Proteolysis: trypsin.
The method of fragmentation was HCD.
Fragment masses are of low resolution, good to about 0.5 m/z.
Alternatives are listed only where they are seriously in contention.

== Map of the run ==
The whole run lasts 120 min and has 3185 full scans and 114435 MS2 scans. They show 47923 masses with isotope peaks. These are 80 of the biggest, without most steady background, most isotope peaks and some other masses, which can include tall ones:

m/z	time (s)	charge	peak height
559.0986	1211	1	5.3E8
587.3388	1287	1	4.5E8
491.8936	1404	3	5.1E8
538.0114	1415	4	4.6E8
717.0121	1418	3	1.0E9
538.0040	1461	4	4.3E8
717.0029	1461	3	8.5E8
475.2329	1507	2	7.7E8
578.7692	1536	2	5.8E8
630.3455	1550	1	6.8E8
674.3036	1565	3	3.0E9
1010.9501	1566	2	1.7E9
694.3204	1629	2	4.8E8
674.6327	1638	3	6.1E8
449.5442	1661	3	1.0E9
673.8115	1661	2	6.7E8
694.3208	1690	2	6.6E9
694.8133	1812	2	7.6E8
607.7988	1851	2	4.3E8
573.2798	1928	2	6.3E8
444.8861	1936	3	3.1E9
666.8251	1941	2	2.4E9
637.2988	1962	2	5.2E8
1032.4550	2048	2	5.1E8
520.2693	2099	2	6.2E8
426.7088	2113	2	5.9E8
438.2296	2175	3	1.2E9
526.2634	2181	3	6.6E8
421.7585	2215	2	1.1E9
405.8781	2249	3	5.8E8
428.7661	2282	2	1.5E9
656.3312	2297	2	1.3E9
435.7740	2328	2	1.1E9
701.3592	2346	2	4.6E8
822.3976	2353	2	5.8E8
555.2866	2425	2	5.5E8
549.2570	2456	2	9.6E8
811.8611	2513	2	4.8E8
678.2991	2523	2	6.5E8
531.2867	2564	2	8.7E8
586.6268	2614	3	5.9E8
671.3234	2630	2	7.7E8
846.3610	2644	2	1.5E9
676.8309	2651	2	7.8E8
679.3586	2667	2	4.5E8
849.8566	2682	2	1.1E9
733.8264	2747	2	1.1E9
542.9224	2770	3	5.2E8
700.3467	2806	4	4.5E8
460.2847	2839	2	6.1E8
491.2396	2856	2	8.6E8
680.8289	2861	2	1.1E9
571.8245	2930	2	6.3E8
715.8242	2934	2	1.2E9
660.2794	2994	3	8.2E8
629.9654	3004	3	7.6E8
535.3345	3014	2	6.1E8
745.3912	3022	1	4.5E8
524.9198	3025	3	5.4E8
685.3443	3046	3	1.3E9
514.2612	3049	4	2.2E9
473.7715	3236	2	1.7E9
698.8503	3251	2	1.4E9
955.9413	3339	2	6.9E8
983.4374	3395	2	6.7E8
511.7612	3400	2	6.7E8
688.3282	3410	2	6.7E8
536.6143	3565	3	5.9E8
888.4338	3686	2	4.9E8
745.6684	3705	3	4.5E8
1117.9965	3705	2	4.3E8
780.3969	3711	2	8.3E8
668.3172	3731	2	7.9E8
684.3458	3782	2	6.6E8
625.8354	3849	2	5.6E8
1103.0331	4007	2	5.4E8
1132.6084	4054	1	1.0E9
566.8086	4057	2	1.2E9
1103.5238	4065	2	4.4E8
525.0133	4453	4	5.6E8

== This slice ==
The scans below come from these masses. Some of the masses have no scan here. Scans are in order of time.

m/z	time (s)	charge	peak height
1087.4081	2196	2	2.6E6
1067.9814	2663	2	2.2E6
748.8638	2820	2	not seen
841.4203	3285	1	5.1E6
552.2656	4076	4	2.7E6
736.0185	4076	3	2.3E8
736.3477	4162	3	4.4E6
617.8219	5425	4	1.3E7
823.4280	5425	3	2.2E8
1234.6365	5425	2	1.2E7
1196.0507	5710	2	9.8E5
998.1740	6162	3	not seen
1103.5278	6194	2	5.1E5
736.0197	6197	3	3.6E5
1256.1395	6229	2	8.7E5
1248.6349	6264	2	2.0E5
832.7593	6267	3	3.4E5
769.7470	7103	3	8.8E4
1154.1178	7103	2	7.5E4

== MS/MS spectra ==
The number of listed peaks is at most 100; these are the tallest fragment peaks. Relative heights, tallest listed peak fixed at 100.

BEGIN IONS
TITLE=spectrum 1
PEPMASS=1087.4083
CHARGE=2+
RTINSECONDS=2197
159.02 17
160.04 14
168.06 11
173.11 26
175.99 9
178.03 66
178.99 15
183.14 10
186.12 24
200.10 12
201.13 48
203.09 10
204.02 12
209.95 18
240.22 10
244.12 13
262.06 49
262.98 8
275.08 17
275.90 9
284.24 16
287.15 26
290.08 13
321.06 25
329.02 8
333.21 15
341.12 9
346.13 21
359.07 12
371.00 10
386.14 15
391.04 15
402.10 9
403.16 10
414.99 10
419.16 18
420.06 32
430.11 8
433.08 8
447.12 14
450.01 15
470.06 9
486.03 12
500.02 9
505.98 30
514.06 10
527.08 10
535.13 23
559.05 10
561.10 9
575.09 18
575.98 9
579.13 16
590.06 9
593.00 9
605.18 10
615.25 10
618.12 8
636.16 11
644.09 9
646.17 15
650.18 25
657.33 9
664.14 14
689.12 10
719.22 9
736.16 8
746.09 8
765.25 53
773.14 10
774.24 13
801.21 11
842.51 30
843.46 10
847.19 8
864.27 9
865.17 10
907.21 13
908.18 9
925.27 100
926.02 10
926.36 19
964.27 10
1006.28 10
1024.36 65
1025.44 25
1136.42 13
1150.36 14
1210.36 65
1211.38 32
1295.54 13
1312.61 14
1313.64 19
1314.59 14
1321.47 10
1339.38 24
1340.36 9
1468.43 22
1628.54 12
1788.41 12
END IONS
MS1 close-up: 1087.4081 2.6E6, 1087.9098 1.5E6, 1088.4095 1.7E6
Top hit: VTGQC[+57.0215]C[+57.0215]EEWVC[+57.0215]DDDSAKD
Confidence in the match: firm
Other contenders: n/a
Peak annotations: W immonium 159.02, a(2) 173.11, b(2)-H2O 183.14, b(2) 201.13, y(2) 262.06, y(3) 333.21, b(4) 386.14, y(4)-H2O 402.10, y(4) 420.06, y(5) 535.13, y(6) 650.18, b(6)-NH3 689.12, y(7) 765.25, y(8)-H2O 907.21, y(8) 925.27, b(8) 964.27, y(9)-H2O 1006.28, y(9) 1024.36, y(9) M+1 1025.44, b(9) 1150.36, y(10) 1210.36, y(10) M+1 1211.38, y(11)-H2O 1321.47, y(11) 1339.38, y(11) M+1 1340.36, y(12) 1468.43, y(13) 1628.54, y(14) 1788.41

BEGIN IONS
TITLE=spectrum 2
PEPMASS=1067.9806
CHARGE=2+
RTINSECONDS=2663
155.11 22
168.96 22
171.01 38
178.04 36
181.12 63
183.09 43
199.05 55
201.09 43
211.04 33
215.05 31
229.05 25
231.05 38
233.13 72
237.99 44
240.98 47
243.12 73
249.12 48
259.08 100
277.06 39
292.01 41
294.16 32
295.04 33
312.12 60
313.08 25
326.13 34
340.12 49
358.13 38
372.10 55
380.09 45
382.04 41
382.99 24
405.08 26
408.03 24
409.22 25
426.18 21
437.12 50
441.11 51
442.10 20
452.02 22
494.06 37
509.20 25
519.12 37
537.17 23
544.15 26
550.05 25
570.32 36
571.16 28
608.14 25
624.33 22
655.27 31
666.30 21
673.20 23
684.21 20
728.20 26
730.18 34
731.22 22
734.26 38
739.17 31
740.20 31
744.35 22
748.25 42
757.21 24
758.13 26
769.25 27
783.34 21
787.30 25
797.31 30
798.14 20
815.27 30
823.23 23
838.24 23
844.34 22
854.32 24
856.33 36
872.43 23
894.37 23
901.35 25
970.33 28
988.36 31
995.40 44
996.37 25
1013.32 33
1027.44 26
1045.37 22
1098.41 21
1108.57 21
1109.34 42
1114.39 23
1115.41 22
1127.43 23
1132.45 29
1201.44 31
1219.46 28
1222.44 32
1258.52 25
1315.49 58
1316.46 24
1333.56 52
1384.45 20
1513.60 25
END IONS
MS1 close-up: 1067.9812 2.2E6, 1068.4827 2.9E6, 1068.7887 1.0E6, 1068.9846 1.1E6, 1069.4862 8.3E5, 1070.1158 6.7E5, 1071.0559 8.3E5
Top hit: LYQGGPGGGGGSGSSGGPTIEEVD
Confidence in the match: firm
Other contenders: n/a
Peak annotations: y(2) 233.13, a(2) 249.12, b(2)-H2O 259.08, b(2) 277.06, b(3) 405.08, b(5) 519.12, b(7)-H2O 655.27, b(7) 673.20, b(8) 730.18, b(9)-H2O 769.25, b(9) 787.30, b(10) 844.34, b(11) 901.35, b(12)-H2O 970.33, b(12) 988.36, b(13)-H2O 1027.44, b(13) 1045.37, b(14)-H2O 1114.39, b(14) 1132.45, b(15) 1219.46, b(16)-H2O 1258.52, b(17) 1333.56, b(19)-H2O 1513.60

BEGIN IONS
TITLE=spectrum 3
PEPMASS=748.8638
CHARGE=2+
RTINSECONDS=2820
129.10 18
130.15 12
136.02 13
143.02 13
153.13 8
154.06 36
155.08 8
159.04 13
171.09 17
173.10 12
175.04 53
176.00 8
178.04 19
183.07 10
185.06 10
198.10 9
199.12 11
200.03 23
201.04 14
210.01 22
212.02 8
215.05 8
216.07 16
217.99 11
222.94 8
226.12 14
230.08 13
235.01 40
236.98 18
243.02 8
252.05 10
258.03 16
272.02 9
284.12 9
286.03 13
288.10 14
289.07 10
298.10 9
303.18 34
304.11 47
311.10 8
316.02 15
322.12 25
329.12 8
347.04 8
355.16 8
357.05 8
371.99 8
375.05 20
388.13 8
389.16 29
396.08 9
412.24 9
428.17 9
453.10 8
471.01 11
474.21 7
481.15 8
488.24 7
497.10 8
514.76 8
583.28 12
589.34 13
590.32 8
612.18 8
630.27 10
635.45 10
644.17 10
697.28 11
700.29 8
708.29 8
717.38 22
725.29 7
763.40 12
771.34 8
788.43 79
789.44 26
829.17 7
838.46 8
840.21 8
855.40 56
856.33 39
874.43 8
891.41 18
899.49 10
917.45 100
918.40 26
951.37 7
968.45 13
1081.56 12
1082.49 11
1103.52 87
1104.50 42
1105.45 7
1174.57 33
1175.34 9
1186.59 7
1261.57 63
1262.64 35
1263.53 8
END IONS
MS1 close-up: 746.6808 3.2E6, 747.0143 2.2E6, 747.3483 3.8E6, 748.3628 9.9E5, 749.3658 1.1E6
Top hit: SM[+15.9949]SAWEAQTVTLR with an M+1 precursor
Confidence in the match: firm
Other contenders: n/a
Peak annotations: W immonium 159.04, y(1) 175.04, b(2) 235.01, y(2) 288.10, b(3)-H2O 304.11, b(3) 322.12, b(4)-H2O 375.05, y(3) 389.16, y(4) 488.24, y(5) 589.34, b(6) 708.29, y(6) 717.38, y(7)-NH3 771.34, y(7) 788.43, y(7) M+1 789.44, y(8) 917.45, y(8) M+1 918.40, y(9) 1103.52, y(9) M+1 1104.50, y(10) 1174.57, y(11) 1261.57, y(11) M+1 1262.64

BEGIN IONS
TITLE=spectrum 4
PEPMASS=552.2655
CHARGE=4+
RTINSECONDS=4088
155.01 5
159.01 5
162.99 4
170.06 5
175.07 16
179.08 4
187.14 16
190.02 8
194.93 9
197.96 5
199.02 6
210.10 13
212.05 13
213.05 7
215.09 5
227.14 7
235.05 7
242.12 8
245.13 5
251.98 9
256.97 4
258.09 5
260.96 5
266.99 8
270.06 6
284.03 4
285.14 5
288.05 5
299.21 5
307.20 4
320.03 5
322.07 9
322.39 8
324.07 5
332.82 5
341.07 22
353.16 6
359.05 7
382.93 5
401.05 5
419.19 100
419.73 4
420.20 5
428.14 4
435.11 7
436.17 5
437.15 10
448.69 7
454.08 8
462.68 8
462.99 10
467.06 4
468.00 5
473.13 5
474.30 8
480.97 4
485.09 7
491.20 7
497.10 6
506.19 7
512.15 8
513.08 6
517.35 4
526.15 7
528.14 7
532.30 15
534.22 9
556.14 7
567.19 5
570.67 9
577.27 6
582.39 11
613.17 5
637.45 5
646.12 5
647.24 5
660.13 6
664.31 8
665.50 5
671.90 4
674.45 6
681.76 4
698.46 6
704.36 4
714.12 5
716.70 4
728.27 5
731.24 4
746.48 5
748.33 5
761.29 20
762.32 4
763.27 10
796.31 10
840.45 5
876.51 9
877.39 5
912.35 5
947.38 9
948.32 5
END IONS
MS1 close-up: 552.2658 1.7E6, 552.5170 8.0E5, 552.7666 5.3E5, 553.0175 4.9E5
Top hit: NPELQVDFGTGTGEGGDIPFR
Confidence in the match: firm
Other contenders: n/a
Peak annotations: y(1) 175.07, b(2)-NH3 194.93, y(3)^2 210.10, b(2) 212.05, y(2) 322.07, b(3) 341.07, y(3) 419.19, b(4)-NH3 437.15, b(4) 454.08, y(9)^2 474.30, y(4) 532.30, b(11)-H2O^2 570.67, b(6)-NH3 664.31, y(6) 704.36, y(7) 761.29, y(7) M+1 762.32, y(15)^2 763.27, b(7) 796.31, y(9) 947.38, y(9) M+1 948.32

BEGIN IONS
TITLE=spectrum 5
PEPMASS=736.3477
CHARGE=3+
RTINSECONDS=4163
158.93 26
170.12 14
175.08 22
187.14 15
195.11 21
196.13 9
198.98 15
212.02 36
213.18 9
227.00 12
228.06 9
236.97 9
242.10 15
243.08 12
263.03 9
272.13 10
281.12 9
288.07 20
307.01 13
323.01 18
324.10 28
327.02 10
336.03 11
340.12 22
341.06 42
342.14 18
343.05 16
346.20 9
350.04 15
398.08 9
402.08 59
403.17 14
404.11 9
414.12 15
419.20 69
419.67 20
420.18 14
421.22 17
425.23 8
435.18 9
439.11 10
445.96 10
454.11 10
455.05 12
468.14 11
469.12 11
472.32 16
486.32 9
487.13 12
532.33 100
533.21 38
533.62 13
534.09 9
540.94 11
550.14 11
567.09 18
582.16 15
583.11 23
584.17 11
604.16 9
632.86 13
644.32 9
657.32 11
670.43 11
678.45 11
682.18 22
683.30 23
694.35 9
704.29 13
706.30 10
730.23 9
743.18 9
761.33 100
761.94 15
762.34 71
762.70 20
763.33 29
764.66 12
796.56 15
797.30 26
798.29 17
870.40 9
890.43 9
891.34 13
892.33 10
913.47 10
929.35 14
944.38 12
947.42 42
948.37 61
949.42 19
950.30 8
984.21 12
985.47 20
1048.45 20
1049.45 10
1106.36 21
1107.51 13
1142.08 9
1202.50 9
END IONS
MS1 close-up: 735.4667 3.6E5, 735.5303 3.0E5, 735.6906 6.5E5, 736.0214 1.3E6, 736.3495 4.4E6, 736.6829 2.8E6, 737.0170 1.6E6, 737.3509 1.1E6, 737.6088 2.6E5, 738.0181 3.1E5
Compared with scan 4, this peptide measures about 0.99 Da heavier. The peaks in common include that scan's b(3), b(4), y(1), y(3), y(4), y(6), y(7) and y(9).
Top hit: NPELQ[+0.9840]VDFGTGTGEGGDIPFR
Confidence in the match: fair
Other contenders: N[+0.9840]PELQVDFGTGTGEGGDIPFR (speculative)
The peaks do not settle the modification site.
Peak annotations (best match): y(1) 175.08, b(2) 212.02, b(3)-NH3 or y(5)^2 324.10, b(3) 341.06, y(3) 419.20, b(4) 454.11, y(4) 532.33, y(4) M+1 533.21, b(6) 682.18, y(6) 704.29, y(7) 761.33, b(7) 797.30, b(7) M+1 798.29, y(8) 890.43, y(9)-H2O 929.35, b(8) 944.38, y(9) 947.42, y(10) 1048.45, y(10) M+1 1049.45

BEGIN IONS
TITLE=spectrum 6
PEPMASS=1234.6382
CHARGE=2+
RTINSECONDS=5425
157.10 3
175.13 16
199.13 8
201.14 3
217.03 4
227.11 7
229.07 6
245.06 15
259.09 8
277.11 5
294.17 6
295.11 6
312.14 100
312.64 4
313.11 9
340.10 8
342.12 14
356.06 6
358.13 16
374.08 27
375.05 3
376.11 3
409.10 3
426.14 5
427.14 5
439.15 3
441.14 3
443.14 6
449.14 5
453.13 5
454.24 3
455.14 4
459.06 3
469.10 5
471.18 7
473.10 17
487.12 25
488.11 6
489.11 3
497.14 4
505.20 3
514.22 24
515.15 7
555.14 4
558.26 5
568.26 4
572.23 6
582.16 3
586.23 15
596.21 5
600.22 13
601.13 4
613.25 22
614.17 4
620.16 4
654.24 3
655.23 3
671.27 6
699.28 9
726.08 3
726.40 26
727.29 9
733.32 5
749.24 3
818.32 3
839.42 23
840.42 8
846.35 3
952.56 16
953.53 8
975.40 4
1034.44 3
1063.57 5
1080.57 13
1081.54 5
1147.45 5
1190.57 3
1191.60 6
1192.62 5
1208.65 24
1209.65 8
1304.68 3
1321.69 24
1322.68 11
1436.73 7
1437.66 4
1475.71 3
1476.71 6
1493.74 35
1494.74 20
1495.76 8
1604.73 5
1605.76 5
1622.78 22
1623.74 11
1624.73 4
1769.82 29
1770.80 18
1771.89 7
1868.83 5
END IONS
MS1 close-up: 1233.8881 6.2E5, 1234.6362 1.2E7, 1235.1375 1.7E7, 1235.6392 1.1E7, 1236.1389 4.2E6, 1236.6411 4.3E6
Top hit: ILDEEVFEGDIQQLLLVSDHR
Confidence in the match: firm
Other contenders: n/a
Peak annotations: y(1)-H2O 157.10, y(1) 175.13, a(2) 199.13, b(2) 227.11, y(2)-H2O 294.17, y(2) 312.14, b(3) 342.12, y(3)-H2O 409.10, y(3) 427.14, a(4) 443.14, b(4)-H2O 453.13, b(4) 471.18, y(4)-NH3 497.14, y(4) 514.22, y(4) M+1 515.15, a(5) 572.23, b(5)-H2O 582.16, y(5)-NH3 596.21, b(5) 600.22, b(5) M+1 601.13, y(5) 613.25, y(5) M+1 614.17, a(6) 671.27, b(6) 699.28, y(6) 726.40, y(6) M+1 727.29, a(7) 818.32, y(7) 839.42, y(7) M+1 840.42, b(7) 846.35, y(8) 952.56, y(8) M+1 953.53, b(8) 975.40, y(9)-NH3 1063.57, y(9) 1080.57, y(9) M+1 1081.54, b(10) 1147.45, y(10)-H2O 1190.57, y(10)-NH3 1191.60, y(10)-NH3 M+1 1192.62, y(10) 1208.65, y(10) M+1 1209.65, y(11)-NH3 1304.68, y(11) 1321.69, y(11) M+1 1322.68, y(12) 1436.73, y(12) M+1 1437.66, y(13)-H2O 1475.71, y(13)-NH3 1476.71, y(13) 1493.74, y(13) M+1 1494.74, y(14)-H2O 1604.73, y(14) 1622.78, y(14) M+1 1623.74, y(15) 1769.82, y(15) M+1 1770.80

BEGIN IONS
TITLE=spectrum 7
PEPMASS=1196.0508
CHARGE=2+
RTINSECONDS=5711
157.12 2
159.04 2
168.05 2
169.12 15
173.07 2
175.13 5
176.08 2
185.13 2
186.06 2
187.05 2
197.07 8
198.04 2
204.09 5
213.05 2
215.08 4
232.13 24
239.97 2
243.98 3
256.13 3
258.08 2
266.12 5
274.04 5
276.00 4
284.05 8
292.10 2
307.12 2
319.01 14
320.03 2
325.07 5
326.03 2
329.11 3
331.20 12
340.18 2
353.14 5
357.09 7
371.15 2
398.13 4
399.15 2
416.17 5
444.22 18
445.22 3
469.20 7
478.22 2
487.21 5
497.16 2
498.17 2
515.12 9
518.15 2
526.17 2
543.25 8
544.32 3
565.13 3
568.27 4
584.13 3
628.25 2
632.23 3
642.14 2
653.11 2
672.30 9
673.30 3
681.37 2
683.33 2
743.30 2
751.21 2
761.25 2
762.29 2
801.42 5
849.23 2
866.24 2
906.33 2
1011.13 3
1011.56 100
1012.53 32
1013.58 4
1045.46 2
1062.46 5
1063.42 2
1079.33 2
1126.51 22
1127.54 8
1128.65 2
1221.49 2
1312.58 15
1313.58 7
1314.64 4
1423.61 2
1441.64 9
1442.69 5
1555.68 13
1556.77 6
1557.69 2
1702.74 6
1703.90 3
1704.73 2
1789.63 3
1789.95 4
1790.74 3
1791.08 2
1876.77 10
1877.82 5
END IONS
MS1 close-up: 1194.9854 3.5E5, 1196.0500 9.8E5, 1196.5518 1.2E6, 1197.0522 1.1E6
Top hit: [+43.0058]-DC[+57.0215]PVSSFNEWDPLEEVIVGR
Confidence in the match: fair
Other contenders: n/a
Peak annotations: y(1) 175.13, y(2)-NH3 215.08, y(2) 232.13, b(2) 319.01, y(3) 331.20, b(3)-H2O 398.13, b(3) 416.17, y(4) 444.22, y(4) M+1 445.22, a(4) 487.21, b(4)-H2O 497.16, b(4) 515.12, y(5) 543.25, y(5) M+1 544.32, b(5)-H2O 584.13, y(6) 672.30, y(6) M+1 673.30, y(7) 801.42, y(9) 1011.56, y(9) M+1 1012.53, b(9) 1079.33, y(10) 1126.51, y(10) M+1 1127.54, y(11) 1312.58, y(11) M+1 1313.58, y(12)-H2O 1423.61, y(12) 1441.64, y(12) M+1 1442.69, y(13) 1555.68, y(13) M+1 1556.77, y(14) 1702.74, y(14) M+1 1703.90, y(16) 1876.77, y(16) M+1 1877.82

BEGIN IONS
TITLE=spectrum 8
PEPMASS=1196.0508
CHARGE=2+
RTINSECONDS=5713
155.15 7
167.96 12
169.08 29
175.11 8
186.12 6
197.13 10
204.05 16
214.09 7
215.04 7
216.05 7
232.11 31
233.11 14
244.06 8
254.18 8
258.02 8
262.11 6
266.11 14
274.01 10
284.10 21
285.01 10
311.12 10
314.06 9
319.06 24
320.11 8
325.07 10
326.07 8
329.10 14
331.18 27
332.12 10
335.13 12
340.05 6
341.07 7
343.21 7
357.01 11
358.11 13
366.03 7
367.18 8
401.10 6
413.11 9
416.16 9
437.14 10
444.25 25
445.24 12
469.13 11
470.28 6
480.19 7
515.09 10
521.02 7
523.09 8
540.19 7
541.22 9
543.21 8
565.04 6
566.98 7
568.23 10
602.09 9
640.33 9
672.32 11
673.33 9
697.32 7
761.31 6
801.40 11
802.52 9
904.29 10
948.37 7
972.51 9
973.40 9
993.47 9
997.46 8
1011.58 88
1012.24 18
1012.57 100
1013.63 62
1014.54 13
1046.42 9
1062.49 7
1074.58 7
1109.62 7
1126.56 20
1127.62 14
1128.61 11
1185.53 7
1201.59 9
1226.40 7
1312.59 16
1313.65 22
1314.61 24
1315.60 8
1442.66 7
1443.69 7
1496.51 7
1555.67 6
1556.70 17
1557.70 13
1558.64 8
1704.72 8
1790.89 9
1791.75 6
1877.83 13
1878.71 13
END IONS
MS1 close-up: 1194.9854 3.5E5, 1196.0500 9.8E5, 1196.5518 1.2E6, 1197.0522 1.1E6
Top hit: [+43.0058]-DC[+57.0215]PVSSFNEWDPLEEVIVGR
Confidence in the match: fair
Other contenders: n/a
Peak annotations: y(1) 175.11, y(2)-H2O 214.09, y(2) 232.11, y(3)-NH3 314.06, b(2) 319.06, y(3) 331.18, b(3) 416.16, y(4) 444.25, b(4) 515.09, y(5) 543.21, b(5) 602.09, y(6) 672.32, y(7) 801.40, y(9)-H2O 993.47, y(9) 1011.58, b(9)-NH3 1062.49, y(10)-NH3 1109.62, y(10) 1126.56, y(10) M+1 1127.62, y(11) 1312.59, y(13) 1555.67

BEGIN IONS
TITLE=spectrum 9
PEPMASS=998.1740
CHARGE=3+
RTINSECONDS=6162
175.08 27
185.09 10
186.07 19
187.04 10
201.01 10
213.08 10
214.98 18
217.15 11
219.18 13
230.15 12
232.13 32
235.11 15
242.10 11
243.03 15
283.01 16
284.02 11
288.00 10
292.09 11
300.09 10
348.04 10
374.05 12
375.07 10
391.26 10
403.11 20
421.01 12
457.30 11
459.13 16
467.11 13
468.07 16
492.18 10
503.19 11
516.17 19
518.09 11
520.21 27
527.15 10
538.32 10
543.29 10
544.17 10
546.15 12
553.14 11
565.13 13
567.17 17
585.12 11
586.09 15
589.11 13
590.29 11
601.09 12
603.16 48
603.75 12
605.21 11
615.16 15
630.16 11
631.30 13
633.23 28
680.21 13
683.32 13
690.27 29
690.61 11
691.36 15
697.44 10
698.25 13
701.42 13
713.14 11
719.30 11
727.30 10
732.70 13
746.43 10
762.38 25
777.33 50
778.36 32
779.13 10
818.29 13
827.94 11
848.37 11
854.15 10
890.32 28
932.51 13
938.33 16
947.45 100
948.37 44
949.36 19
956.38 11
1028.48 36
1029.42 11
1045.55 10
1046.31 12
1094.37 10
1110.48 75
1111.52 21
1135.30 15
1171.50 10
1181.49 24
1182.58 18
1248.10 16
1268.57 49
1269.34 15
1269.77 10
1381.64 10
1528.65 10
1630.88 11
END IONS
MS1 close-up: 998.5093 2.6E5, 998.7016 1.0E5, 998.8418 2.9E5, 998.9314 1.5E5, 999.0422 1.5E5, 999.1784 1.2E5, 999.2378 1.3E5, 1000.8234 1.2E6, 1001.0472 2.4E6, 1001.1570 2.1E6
Top hit: LDASFVIEGIGQYAFLSAYGISSGSGAVGR
Confidence in the match: firm
Other contenders: n/a
Peak annotations: y(1) 175.08, y(5)^2 230.15, y(2) 232.13, b(3) 300.09, y(5) 459.13, b(5)-H2O 516.17, y(6) 546.15, y(7) 603.16, b(6) 633.23, y(8) 690.27, b(7) 746.43, y(9) 777.33, y(9) M+1 778.36, y(10) 890.32, y(11) 947.45, y(11) M+1 948.37, b(10) 1045.55, y(12) 1110.48, y(12) M+1 1111.52, y(13) 1181.49, y(13) M+1 1182.58, y(14) 1268.57, y(15) 1381.64, y(16) 1528.65

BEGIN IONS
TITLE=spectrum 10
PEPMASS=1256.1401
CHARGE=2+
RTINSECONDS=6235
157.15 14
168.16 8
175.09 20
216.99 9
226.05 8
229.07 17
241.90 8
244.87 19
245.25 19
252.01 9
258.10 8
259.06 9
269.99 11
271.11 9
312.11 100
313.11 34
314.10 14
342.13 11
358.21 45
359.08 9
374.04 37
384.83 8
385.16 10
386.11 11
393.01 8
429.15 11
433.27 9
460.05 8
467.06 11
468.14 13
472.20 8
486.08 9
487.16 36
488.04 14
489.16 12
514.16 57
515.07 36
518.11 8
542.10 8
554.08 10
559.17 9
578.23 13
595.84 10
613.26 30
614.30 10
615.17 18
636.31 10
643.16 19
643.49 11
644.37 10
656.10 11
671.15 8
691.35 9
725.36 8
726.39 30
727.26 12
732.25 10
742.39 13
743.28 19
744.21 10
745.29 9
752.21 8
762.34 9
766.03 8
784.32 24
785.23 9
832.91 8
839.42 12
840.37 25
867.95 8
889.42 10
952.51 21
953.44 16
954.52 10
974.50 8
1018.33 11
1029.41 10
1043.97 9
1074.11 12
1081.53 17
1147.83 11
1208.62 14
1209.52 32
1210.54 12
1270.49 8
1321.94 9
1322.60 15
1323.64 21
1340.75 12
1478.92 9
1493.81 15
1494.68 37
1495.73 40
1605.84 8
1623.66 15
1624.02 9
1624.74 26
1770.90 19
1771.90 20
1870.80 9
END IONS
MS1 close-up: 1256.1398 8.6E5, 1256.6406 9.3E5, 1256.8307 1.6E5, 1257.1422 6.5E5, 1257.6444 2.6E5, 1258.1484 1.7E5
Compared with scan 6, this peptide measures about 43.00 Da heavier. The peaks in common include scan 6's y(1), y(2), y(5), y(6), y(7), y(8), y(10) and y(13). Moved by the same mass: scan 6's b(2) to 269.99, b(3) to 385.16, b(5) to 643.16, b(6) to 742.39, b(7) to 889.42.
Top hit: [+43.0058]-ILDEEVFEGDIQQLLLVSDHR
Confidence in the match: good
Other contenders: n/a
Peak annotations: b(1) 157.15, y(1) 175.09, b(2) 269.99, y(2) 312.11, b(3) 385.16, y(4) or b(4) 514.16, y(5) 613.26, y(5) M+1 614.30, a(5) 615.17, b(5) 643.16, b(6)-NH3 725.36, y(6) 726.39, y(6) M+1 727.26, b(6) 742.39, y(7) 839.42, b(7) 889.42, y(8) 952.51, b(8) 1018.33, y(10) 1208.62, y(13) 1493.81, y(14)-NH3 1605.84

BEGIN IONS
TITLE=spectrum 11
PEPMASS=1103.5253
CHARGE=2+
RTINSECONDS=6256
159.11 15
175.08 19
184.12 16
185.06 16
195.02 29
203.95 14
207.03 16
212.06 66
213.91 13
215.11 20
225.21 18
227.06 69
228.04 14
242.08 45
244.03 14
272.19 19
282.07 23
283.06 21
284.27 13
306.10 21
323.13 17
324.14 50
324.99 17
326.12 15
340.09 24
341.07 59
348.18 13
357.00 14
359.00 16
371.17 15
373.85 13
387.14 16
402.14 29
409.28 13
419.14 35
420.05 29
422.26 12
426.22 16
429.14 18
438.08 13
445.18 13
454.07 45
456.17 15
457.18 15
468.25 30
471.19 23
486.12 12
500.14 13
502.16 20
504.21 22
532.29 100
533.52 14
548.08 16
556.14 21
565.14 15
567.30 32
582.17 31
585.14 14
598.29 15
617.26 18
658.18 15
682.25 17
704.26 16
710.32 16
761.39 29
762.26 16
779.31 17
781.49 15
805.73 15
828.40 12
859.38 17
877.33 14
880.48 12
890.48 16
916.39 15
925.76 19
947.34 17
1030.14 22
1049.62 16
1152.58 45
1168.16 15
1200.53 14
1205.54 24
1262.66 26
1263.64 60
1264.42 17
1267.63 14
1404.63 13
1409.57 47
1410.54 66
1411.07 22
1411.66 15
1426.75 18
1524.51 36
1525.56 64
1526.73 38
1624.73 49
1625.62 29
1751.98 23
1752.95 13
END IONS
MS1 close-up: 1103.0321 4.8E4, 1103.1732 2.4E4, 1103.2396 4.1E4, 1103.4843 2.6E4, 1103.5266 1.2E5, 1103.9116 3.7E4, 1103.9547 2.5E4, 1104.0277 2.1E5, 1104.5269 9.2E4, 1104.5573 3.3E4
The same neutral mass as scan 4, at another charge, but 36 min later. The peaks in common include scan 4's b(3), b(4), y(1), y(3), y(4), y(6), y(7) and y(9).
Top hit: NPELQVDFGTGTGEGGDIPFR
Confidence in the match: firm
Other contenders: n/a
Peak annotations: y(1) 175.08, a(2) 184.12, b(2)-NH3 195.02, b(2) 212.06, b(3)-H2O 323.13, b(3)-NH3 324.14, b(3) 341.07, y(3)-NH3 402.14, y(3) 419.14, a(4) 426.22, b(4) 454.07, y(4) 532.29, b(5)-NH3 565.14, b(5) 582.17, y(6) 704.26, y(7) 761.39, y(7) M+1 762.26, b(7)-NH3 779.31, y(8) 890.48, y(9) 947.34, y(13) 1263.64, y(14) 1410.54, y(15) 1525.56, y(15) M+1 1526.73, y(16) 1624.73, y(16) M+1 1625.62

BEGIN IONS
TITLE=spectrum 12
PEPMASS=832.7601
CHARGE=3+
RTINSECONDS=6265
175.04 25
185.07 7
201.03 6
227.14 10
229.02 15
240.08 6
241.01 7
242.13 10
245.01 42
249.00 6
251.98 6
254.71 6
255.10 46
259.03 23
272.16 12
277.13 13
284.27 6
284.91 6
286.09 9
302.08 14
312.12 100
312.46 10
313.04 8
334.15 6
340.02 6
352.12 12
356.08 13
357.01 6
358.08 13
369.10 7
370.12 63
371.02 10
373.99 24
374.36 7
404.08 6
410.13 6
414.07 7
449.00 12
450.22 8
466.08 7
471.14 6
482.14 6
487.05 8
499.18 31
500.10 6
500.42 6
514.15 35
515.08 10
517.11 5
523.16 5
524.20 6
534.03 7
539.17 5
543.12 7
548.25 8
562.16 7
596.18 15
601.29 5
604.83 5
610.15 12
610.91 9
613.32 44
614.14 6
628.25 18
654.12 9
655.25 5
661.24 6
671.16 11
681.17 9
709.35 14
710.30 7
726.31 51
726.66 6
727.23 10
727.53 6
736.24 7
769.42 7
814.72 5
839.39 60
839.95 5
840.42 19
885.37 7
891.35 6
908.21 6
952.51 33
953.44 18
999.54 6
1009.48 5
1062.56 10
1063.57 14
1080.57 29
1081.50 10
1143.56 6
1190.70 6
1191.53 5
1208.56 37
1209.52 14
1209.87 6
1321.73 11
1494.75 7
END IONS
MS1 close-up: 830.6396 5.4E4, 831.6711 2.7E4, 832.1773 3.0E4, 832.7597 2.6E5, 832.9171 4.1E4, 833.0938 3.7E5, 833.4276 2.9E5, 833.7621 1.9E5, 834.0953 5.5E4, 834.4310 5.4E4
Against scan 6, this peptide measures about 28.00 Da heavier. Recurring here: that scan's y(4), y(5), y(6), y(7), y(8), y(9), y(10) and y(11). Moved by the same mass: scan 6's b(2) to 255.10, b(3) to 370.12, b(4) to 499.18, b(5) to 628.25.
Top hit: [+27.9949]-ILDEEVFEGDIQQLLLVSDHR
Confidence in the match: fair
Other contenders: n/a
Peak annotations: y(1) 175.04, a(2) 227.14, b(2) 255.10, y(2) 312.12, b(3)-H2O 352.12, b(3) 370.12, b(3) M+1 371.02, y(3)-NH3 410.13, a(4) 471.14, b(4) 499.18, b(4) M+1 500.10, y(4) 514.15, y(4) M+1 515.08, y(5)-NH3 596.18, y(10)^2 604.83, b(5)-H2O 610.15, y(5) 613.32, y(5) M+1 614.14, b(5) 628.25, y(6) 726.31, y(7) 839.39, y(15)^2 885.37, y(8) 952.51, y(8) M+1 953.44, y(17)^2 999.54, y(9)-H2O 1062.56, y(9)-NH3 1063.57, y(9) 1080.57, y(9) M+1 1081.50, y(10) 1208.56, y(10) M+1 1209.52, y(11) 1321.73

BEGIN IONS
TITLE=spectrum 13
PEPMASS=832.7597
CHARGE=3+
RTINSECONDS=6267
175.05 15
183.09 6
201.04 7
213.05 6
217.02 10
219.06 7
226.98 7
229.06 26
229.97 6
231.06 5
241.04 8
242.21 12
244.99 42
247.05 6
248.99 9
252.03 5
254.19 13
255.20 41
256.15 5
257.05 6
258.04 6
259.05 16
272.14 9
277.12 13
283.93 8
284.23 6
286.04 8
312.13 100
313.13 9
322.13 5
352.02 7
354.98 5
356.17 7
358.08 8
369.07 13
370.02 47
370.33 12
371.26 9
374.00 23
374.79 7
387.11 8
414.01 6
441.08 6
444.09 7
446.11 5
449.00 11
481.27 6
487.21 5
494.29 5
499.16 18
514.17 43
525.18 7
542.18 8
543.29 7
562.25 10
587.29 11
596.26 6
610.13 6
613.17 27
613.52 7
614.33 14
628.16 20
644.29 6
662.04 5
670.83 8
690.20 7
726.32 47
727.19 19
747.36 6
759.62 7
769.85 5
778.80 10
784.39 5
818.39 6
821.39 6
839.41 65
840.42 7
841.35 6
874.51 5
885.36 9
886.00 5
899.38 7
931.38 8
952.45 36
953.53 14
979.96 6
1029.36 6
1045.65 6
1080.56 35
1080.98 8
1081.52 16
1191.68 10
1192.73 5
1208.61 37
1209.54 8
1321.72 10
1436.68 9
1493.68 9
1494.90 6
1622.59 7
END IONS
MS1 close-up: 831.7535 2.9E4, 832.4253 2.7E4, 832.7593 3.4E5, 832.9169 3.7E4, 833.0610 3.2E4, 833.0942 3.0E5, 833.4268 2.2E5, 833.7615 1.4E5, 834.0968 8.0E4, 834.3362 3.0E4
Compared with scan 6, this peptide measures about 28.00 Da heavier. Recurring here: that scan's y(6), y(7), y(8), y(9), y(10), y(11), y(12) and y(13). Moved by the same mass: scan 6's b(2) to 255.20, b(3) to 370.02, b(4) to 499.16, b(5) to 628.16.
Top hit: [+27.9949]-ILDEEVFEGDIQQLLLVSDHR
Confidence in the match: good
Other contenders: n/a
Peak annotations: y(1) 175.05, b(2) 255.20, y(2) 312.13, b(3)-H2O 352.02, b(3) 370.02, b(4) 499.16, y(4) 514.17, b(5)-H2O 610.13, y(5) 613.17, b(5) 628.16, y(6) 726.32, y(13)^2 747.36, y(7)-H2O 821.39, y(7) 839.41, y(7) M+1 840.42, y(15)^2 885.36, y(8) 952.45, y(8) M+1 953.53, y(9) 1080.56, y(10) 1208.61, y(10) M+1 1209.54, y(11) 1321.72, y(12) 1436.68, y(13) 1493.68

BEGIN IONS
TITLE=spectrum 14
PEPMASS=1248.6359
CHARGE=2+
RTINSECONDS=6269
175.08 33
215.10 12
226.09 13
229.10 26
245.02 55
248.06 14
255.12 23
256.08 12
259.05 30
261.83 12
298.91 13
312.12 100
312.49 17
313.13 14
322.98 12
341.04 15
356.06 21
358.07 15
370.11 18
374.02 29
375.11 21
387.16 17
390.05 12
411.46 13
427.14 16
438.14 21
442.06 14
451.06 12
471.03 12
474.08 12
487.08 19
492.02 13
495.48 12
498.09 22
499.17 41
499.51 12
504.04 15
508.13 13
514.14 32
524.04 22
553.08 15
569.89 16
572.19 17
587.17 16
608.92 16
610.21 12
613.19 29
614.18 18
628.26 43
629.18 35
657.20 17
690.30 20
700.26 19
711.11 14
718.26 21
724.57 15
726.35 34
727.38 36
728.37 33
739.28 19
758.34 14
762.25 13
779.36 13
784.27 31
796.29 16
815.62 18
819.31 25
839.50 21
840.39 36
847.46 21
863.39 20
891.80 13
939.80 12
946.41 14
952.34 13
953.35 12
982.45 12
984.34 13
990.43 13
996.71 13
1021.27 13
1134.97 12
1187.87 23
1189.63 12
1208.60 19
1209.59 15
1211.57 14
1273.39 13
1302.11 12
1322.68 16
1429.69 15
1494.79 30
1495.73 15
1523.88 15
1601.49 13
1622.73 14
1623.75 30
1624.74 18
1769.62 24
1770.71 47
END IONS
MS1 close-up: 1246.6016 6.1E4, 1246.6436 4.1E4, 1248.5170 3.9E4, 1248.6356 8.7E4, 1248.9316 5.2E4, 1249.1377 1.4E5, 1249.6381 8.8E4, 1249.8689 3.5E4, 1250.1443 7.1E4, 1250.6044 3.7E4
Same neutral mass as scan 13, in a different charge state and at about the same time. Recurring here: scan 13's b(5), y(1), y(2), y(4), y(5), y(6), y(7) and y(10).
Top hit: [+27.9949]-ILDEEVFEGDIQQLLLVSDHR
Confidence in the match: good
Other contenders: n/a
Peak annotations: y(1) 175.08, b(2) 255.12, y(2) 312.12, b(3) 370.11, y(3) 427.14, b(4) 499.17, y(4) 514.14, b(5)-H2O 610.21, y(5) 613.19, b(5) 628.26, y(6) 726.35, b(6) 727.38, y(7) 839.50, y(10) 1208.60, y(10) M+1 1209.59, y(14) 1622.73, b(15) 1770.71

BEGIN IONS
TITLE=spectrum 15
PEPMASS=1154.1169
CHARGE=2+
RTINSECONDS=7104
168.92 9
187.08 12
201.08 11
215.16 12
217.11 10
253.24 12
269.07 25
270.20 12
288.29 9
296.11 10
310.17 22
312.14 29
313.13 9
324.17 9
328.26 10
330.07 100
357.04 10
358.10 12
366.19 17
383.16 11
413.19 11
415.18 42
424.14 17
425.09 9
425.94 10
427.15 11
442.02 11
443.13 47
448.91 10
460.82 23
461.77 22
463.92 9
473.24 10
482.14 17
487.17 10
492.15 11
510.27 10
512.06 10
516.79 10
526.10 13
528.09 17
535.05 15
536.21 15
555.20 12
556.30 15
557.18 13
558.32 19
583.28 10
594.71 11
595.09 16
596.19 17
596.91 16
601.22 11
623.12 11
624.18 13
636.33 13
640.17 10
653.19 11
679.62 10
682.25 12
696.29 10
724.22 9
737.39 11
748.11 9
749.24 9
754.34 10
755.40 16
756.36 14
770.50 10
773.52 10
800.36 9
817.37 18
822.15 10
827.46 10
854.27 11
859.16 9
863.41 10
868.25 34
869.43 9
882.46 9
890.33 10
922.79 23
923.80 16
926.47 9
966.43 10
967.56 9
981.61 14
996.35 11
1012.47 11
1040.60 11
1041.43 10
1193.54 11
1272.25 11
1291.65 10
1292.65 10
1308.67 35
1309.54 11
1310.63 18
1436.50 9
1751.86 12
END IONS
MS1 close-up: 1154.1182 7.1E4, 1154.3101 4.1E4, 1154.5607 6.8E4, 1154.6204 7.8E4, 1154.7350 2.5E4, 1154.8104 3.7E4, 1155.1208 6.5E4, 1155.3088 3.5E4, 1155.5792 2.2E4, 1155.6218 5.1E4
Top hit: ITDLITDLNPETILC[+57.0215]LVNHI
Confidence in the match: firm
Other contenders: n/a
Peak annotations: a(2) 187.08, b(2) 215.16, y(2) 269.07, b(3)-H2O 312.14, b(3) 330.07, y(3) 383.16, a(4) 415.18, b(4) 443.13, y(4) 482.14, b(5) 556.30, y(5) 595.09, y(6)-H2O 737.39, b(7)-H2O 754.34, y(6) 755.40, y(7) 868.25, y(7) M+1 869.43, y(8) 981.61, y(10)-H2O 1193.54, y(11) 1308.67, y(15) 1751.86

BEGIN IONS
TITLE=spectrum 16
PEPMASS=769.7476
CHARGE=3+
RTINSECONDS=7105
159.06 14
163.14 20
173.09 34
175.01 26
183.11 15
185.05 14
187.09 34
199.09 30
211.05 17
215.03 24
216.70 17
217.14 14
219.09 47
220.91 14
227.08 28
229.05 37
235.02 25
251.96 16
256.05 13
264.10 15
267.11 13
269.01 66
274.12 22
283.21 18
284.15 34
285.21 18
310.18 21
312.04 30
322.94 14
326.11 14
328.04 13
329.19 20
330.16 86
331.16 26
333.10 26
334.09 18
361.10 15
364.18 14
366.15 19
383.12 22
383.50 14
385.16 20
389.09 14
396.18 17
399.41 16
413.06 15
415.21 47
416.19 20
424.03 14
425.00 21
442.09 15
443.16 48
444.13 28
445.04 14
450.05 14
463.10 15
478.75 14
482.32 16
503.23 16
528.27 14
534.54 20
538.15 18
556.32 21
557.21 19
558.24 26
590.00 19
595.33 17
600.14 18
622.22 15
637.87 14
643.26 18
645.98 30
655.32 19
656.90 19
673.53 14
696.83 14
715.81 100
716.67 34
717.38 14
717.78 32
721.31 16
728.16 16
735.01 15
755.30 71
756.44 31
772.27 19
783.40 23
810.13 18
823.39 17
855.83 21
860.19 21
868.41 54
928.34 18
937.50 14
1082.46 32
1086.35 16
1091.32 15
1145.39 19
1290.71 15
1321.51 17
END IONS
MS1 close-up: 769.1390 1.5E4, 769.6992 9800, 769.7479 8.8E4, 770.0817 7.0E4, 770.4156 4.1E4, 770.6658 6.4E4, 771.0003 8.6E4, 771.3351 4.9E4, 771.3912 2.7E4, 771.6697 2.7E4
Same neutral mass as scan 15, in a different charge state and at about the same time. The peaks in common include that scan's b(3), b(4), b(5), y(2), y(3), y(5), y(6) and y(7).
Top hit: ITDLITDLNPETILC[+57.0215]LVNHI
Confidence in the match: firm
Other contenders: n/a
Peak annotations: a(2) 187.09, b(2) 215.03, y(2) 269.01, b(3)-H2O 312.04, b(3) 330.16, y(3)-NH3 366.15, y(3) 383.12, a(4) 415.21, b(4) 443.16, a(5) 528.27, b(5) 556.32, y(5) 595.33, y(6) 755.30, y(6) M+1 756.44, b(7) 772.27, y(7) 868.41, y(9) 1082.46

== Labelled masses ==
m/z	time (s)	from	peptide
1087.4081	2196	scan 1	VTGQC[+57.0215]C[+57.0215]EEWVC[+57.0215]DDDSAKD
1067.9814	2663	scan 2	LYQGGPGGGGGSGSSGGPTIEEVD
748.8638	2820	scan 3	SM[+15.9949]SAWEAQTVTLR with an M+1 precursor
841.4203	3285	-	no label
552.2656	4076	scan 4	NPELQVDFGTGTGEGGDIPFR
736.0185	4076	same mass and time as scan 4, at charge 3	NPELQVDFGTGTGEGGDIPFR
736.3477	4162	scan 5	NPELQ[+0.9840]VDFGTGTGEGGDIPFR (site uncertain)
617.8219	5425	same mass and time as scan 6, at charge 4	ILDEEVFEGDIQQLLLVSDHR
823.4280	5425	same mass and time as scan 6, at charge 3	ILDEEVFEGDIQQLLLVSDHR
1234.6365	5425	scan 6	ILDEEVFEGDIQQLLLVSDHR
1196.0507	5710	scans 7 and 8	[+43.0058]-DC[+57.0215]PVSSFNEWDPLEEVIVGR (uncertain)
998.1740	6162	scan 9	LDASFVIEGIGQYAFLSAYGISSGSGAVGR
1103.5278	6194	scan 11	NPELQVDFGTGTGEGGDIPFR
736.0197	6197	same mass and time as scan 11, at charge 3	NPELQVDFGTGTGEGGDIPFR
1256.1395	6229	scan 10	[+43.0058]-ILDEEVFEGDIQQLLLVSDHR
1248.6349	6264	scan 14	[+27.9949]-ILDEEVFEGDIQQLLLVSDHR
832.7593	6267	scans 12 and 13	[+27.9949]-ILDEEVFEGDIQQLLLVSDHR
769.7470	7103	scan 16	ITDLITDLNPETILC[+57.0215]LVNHI
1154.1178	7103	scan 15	ITDLITDLNPETILC[+57.0215]LVNHI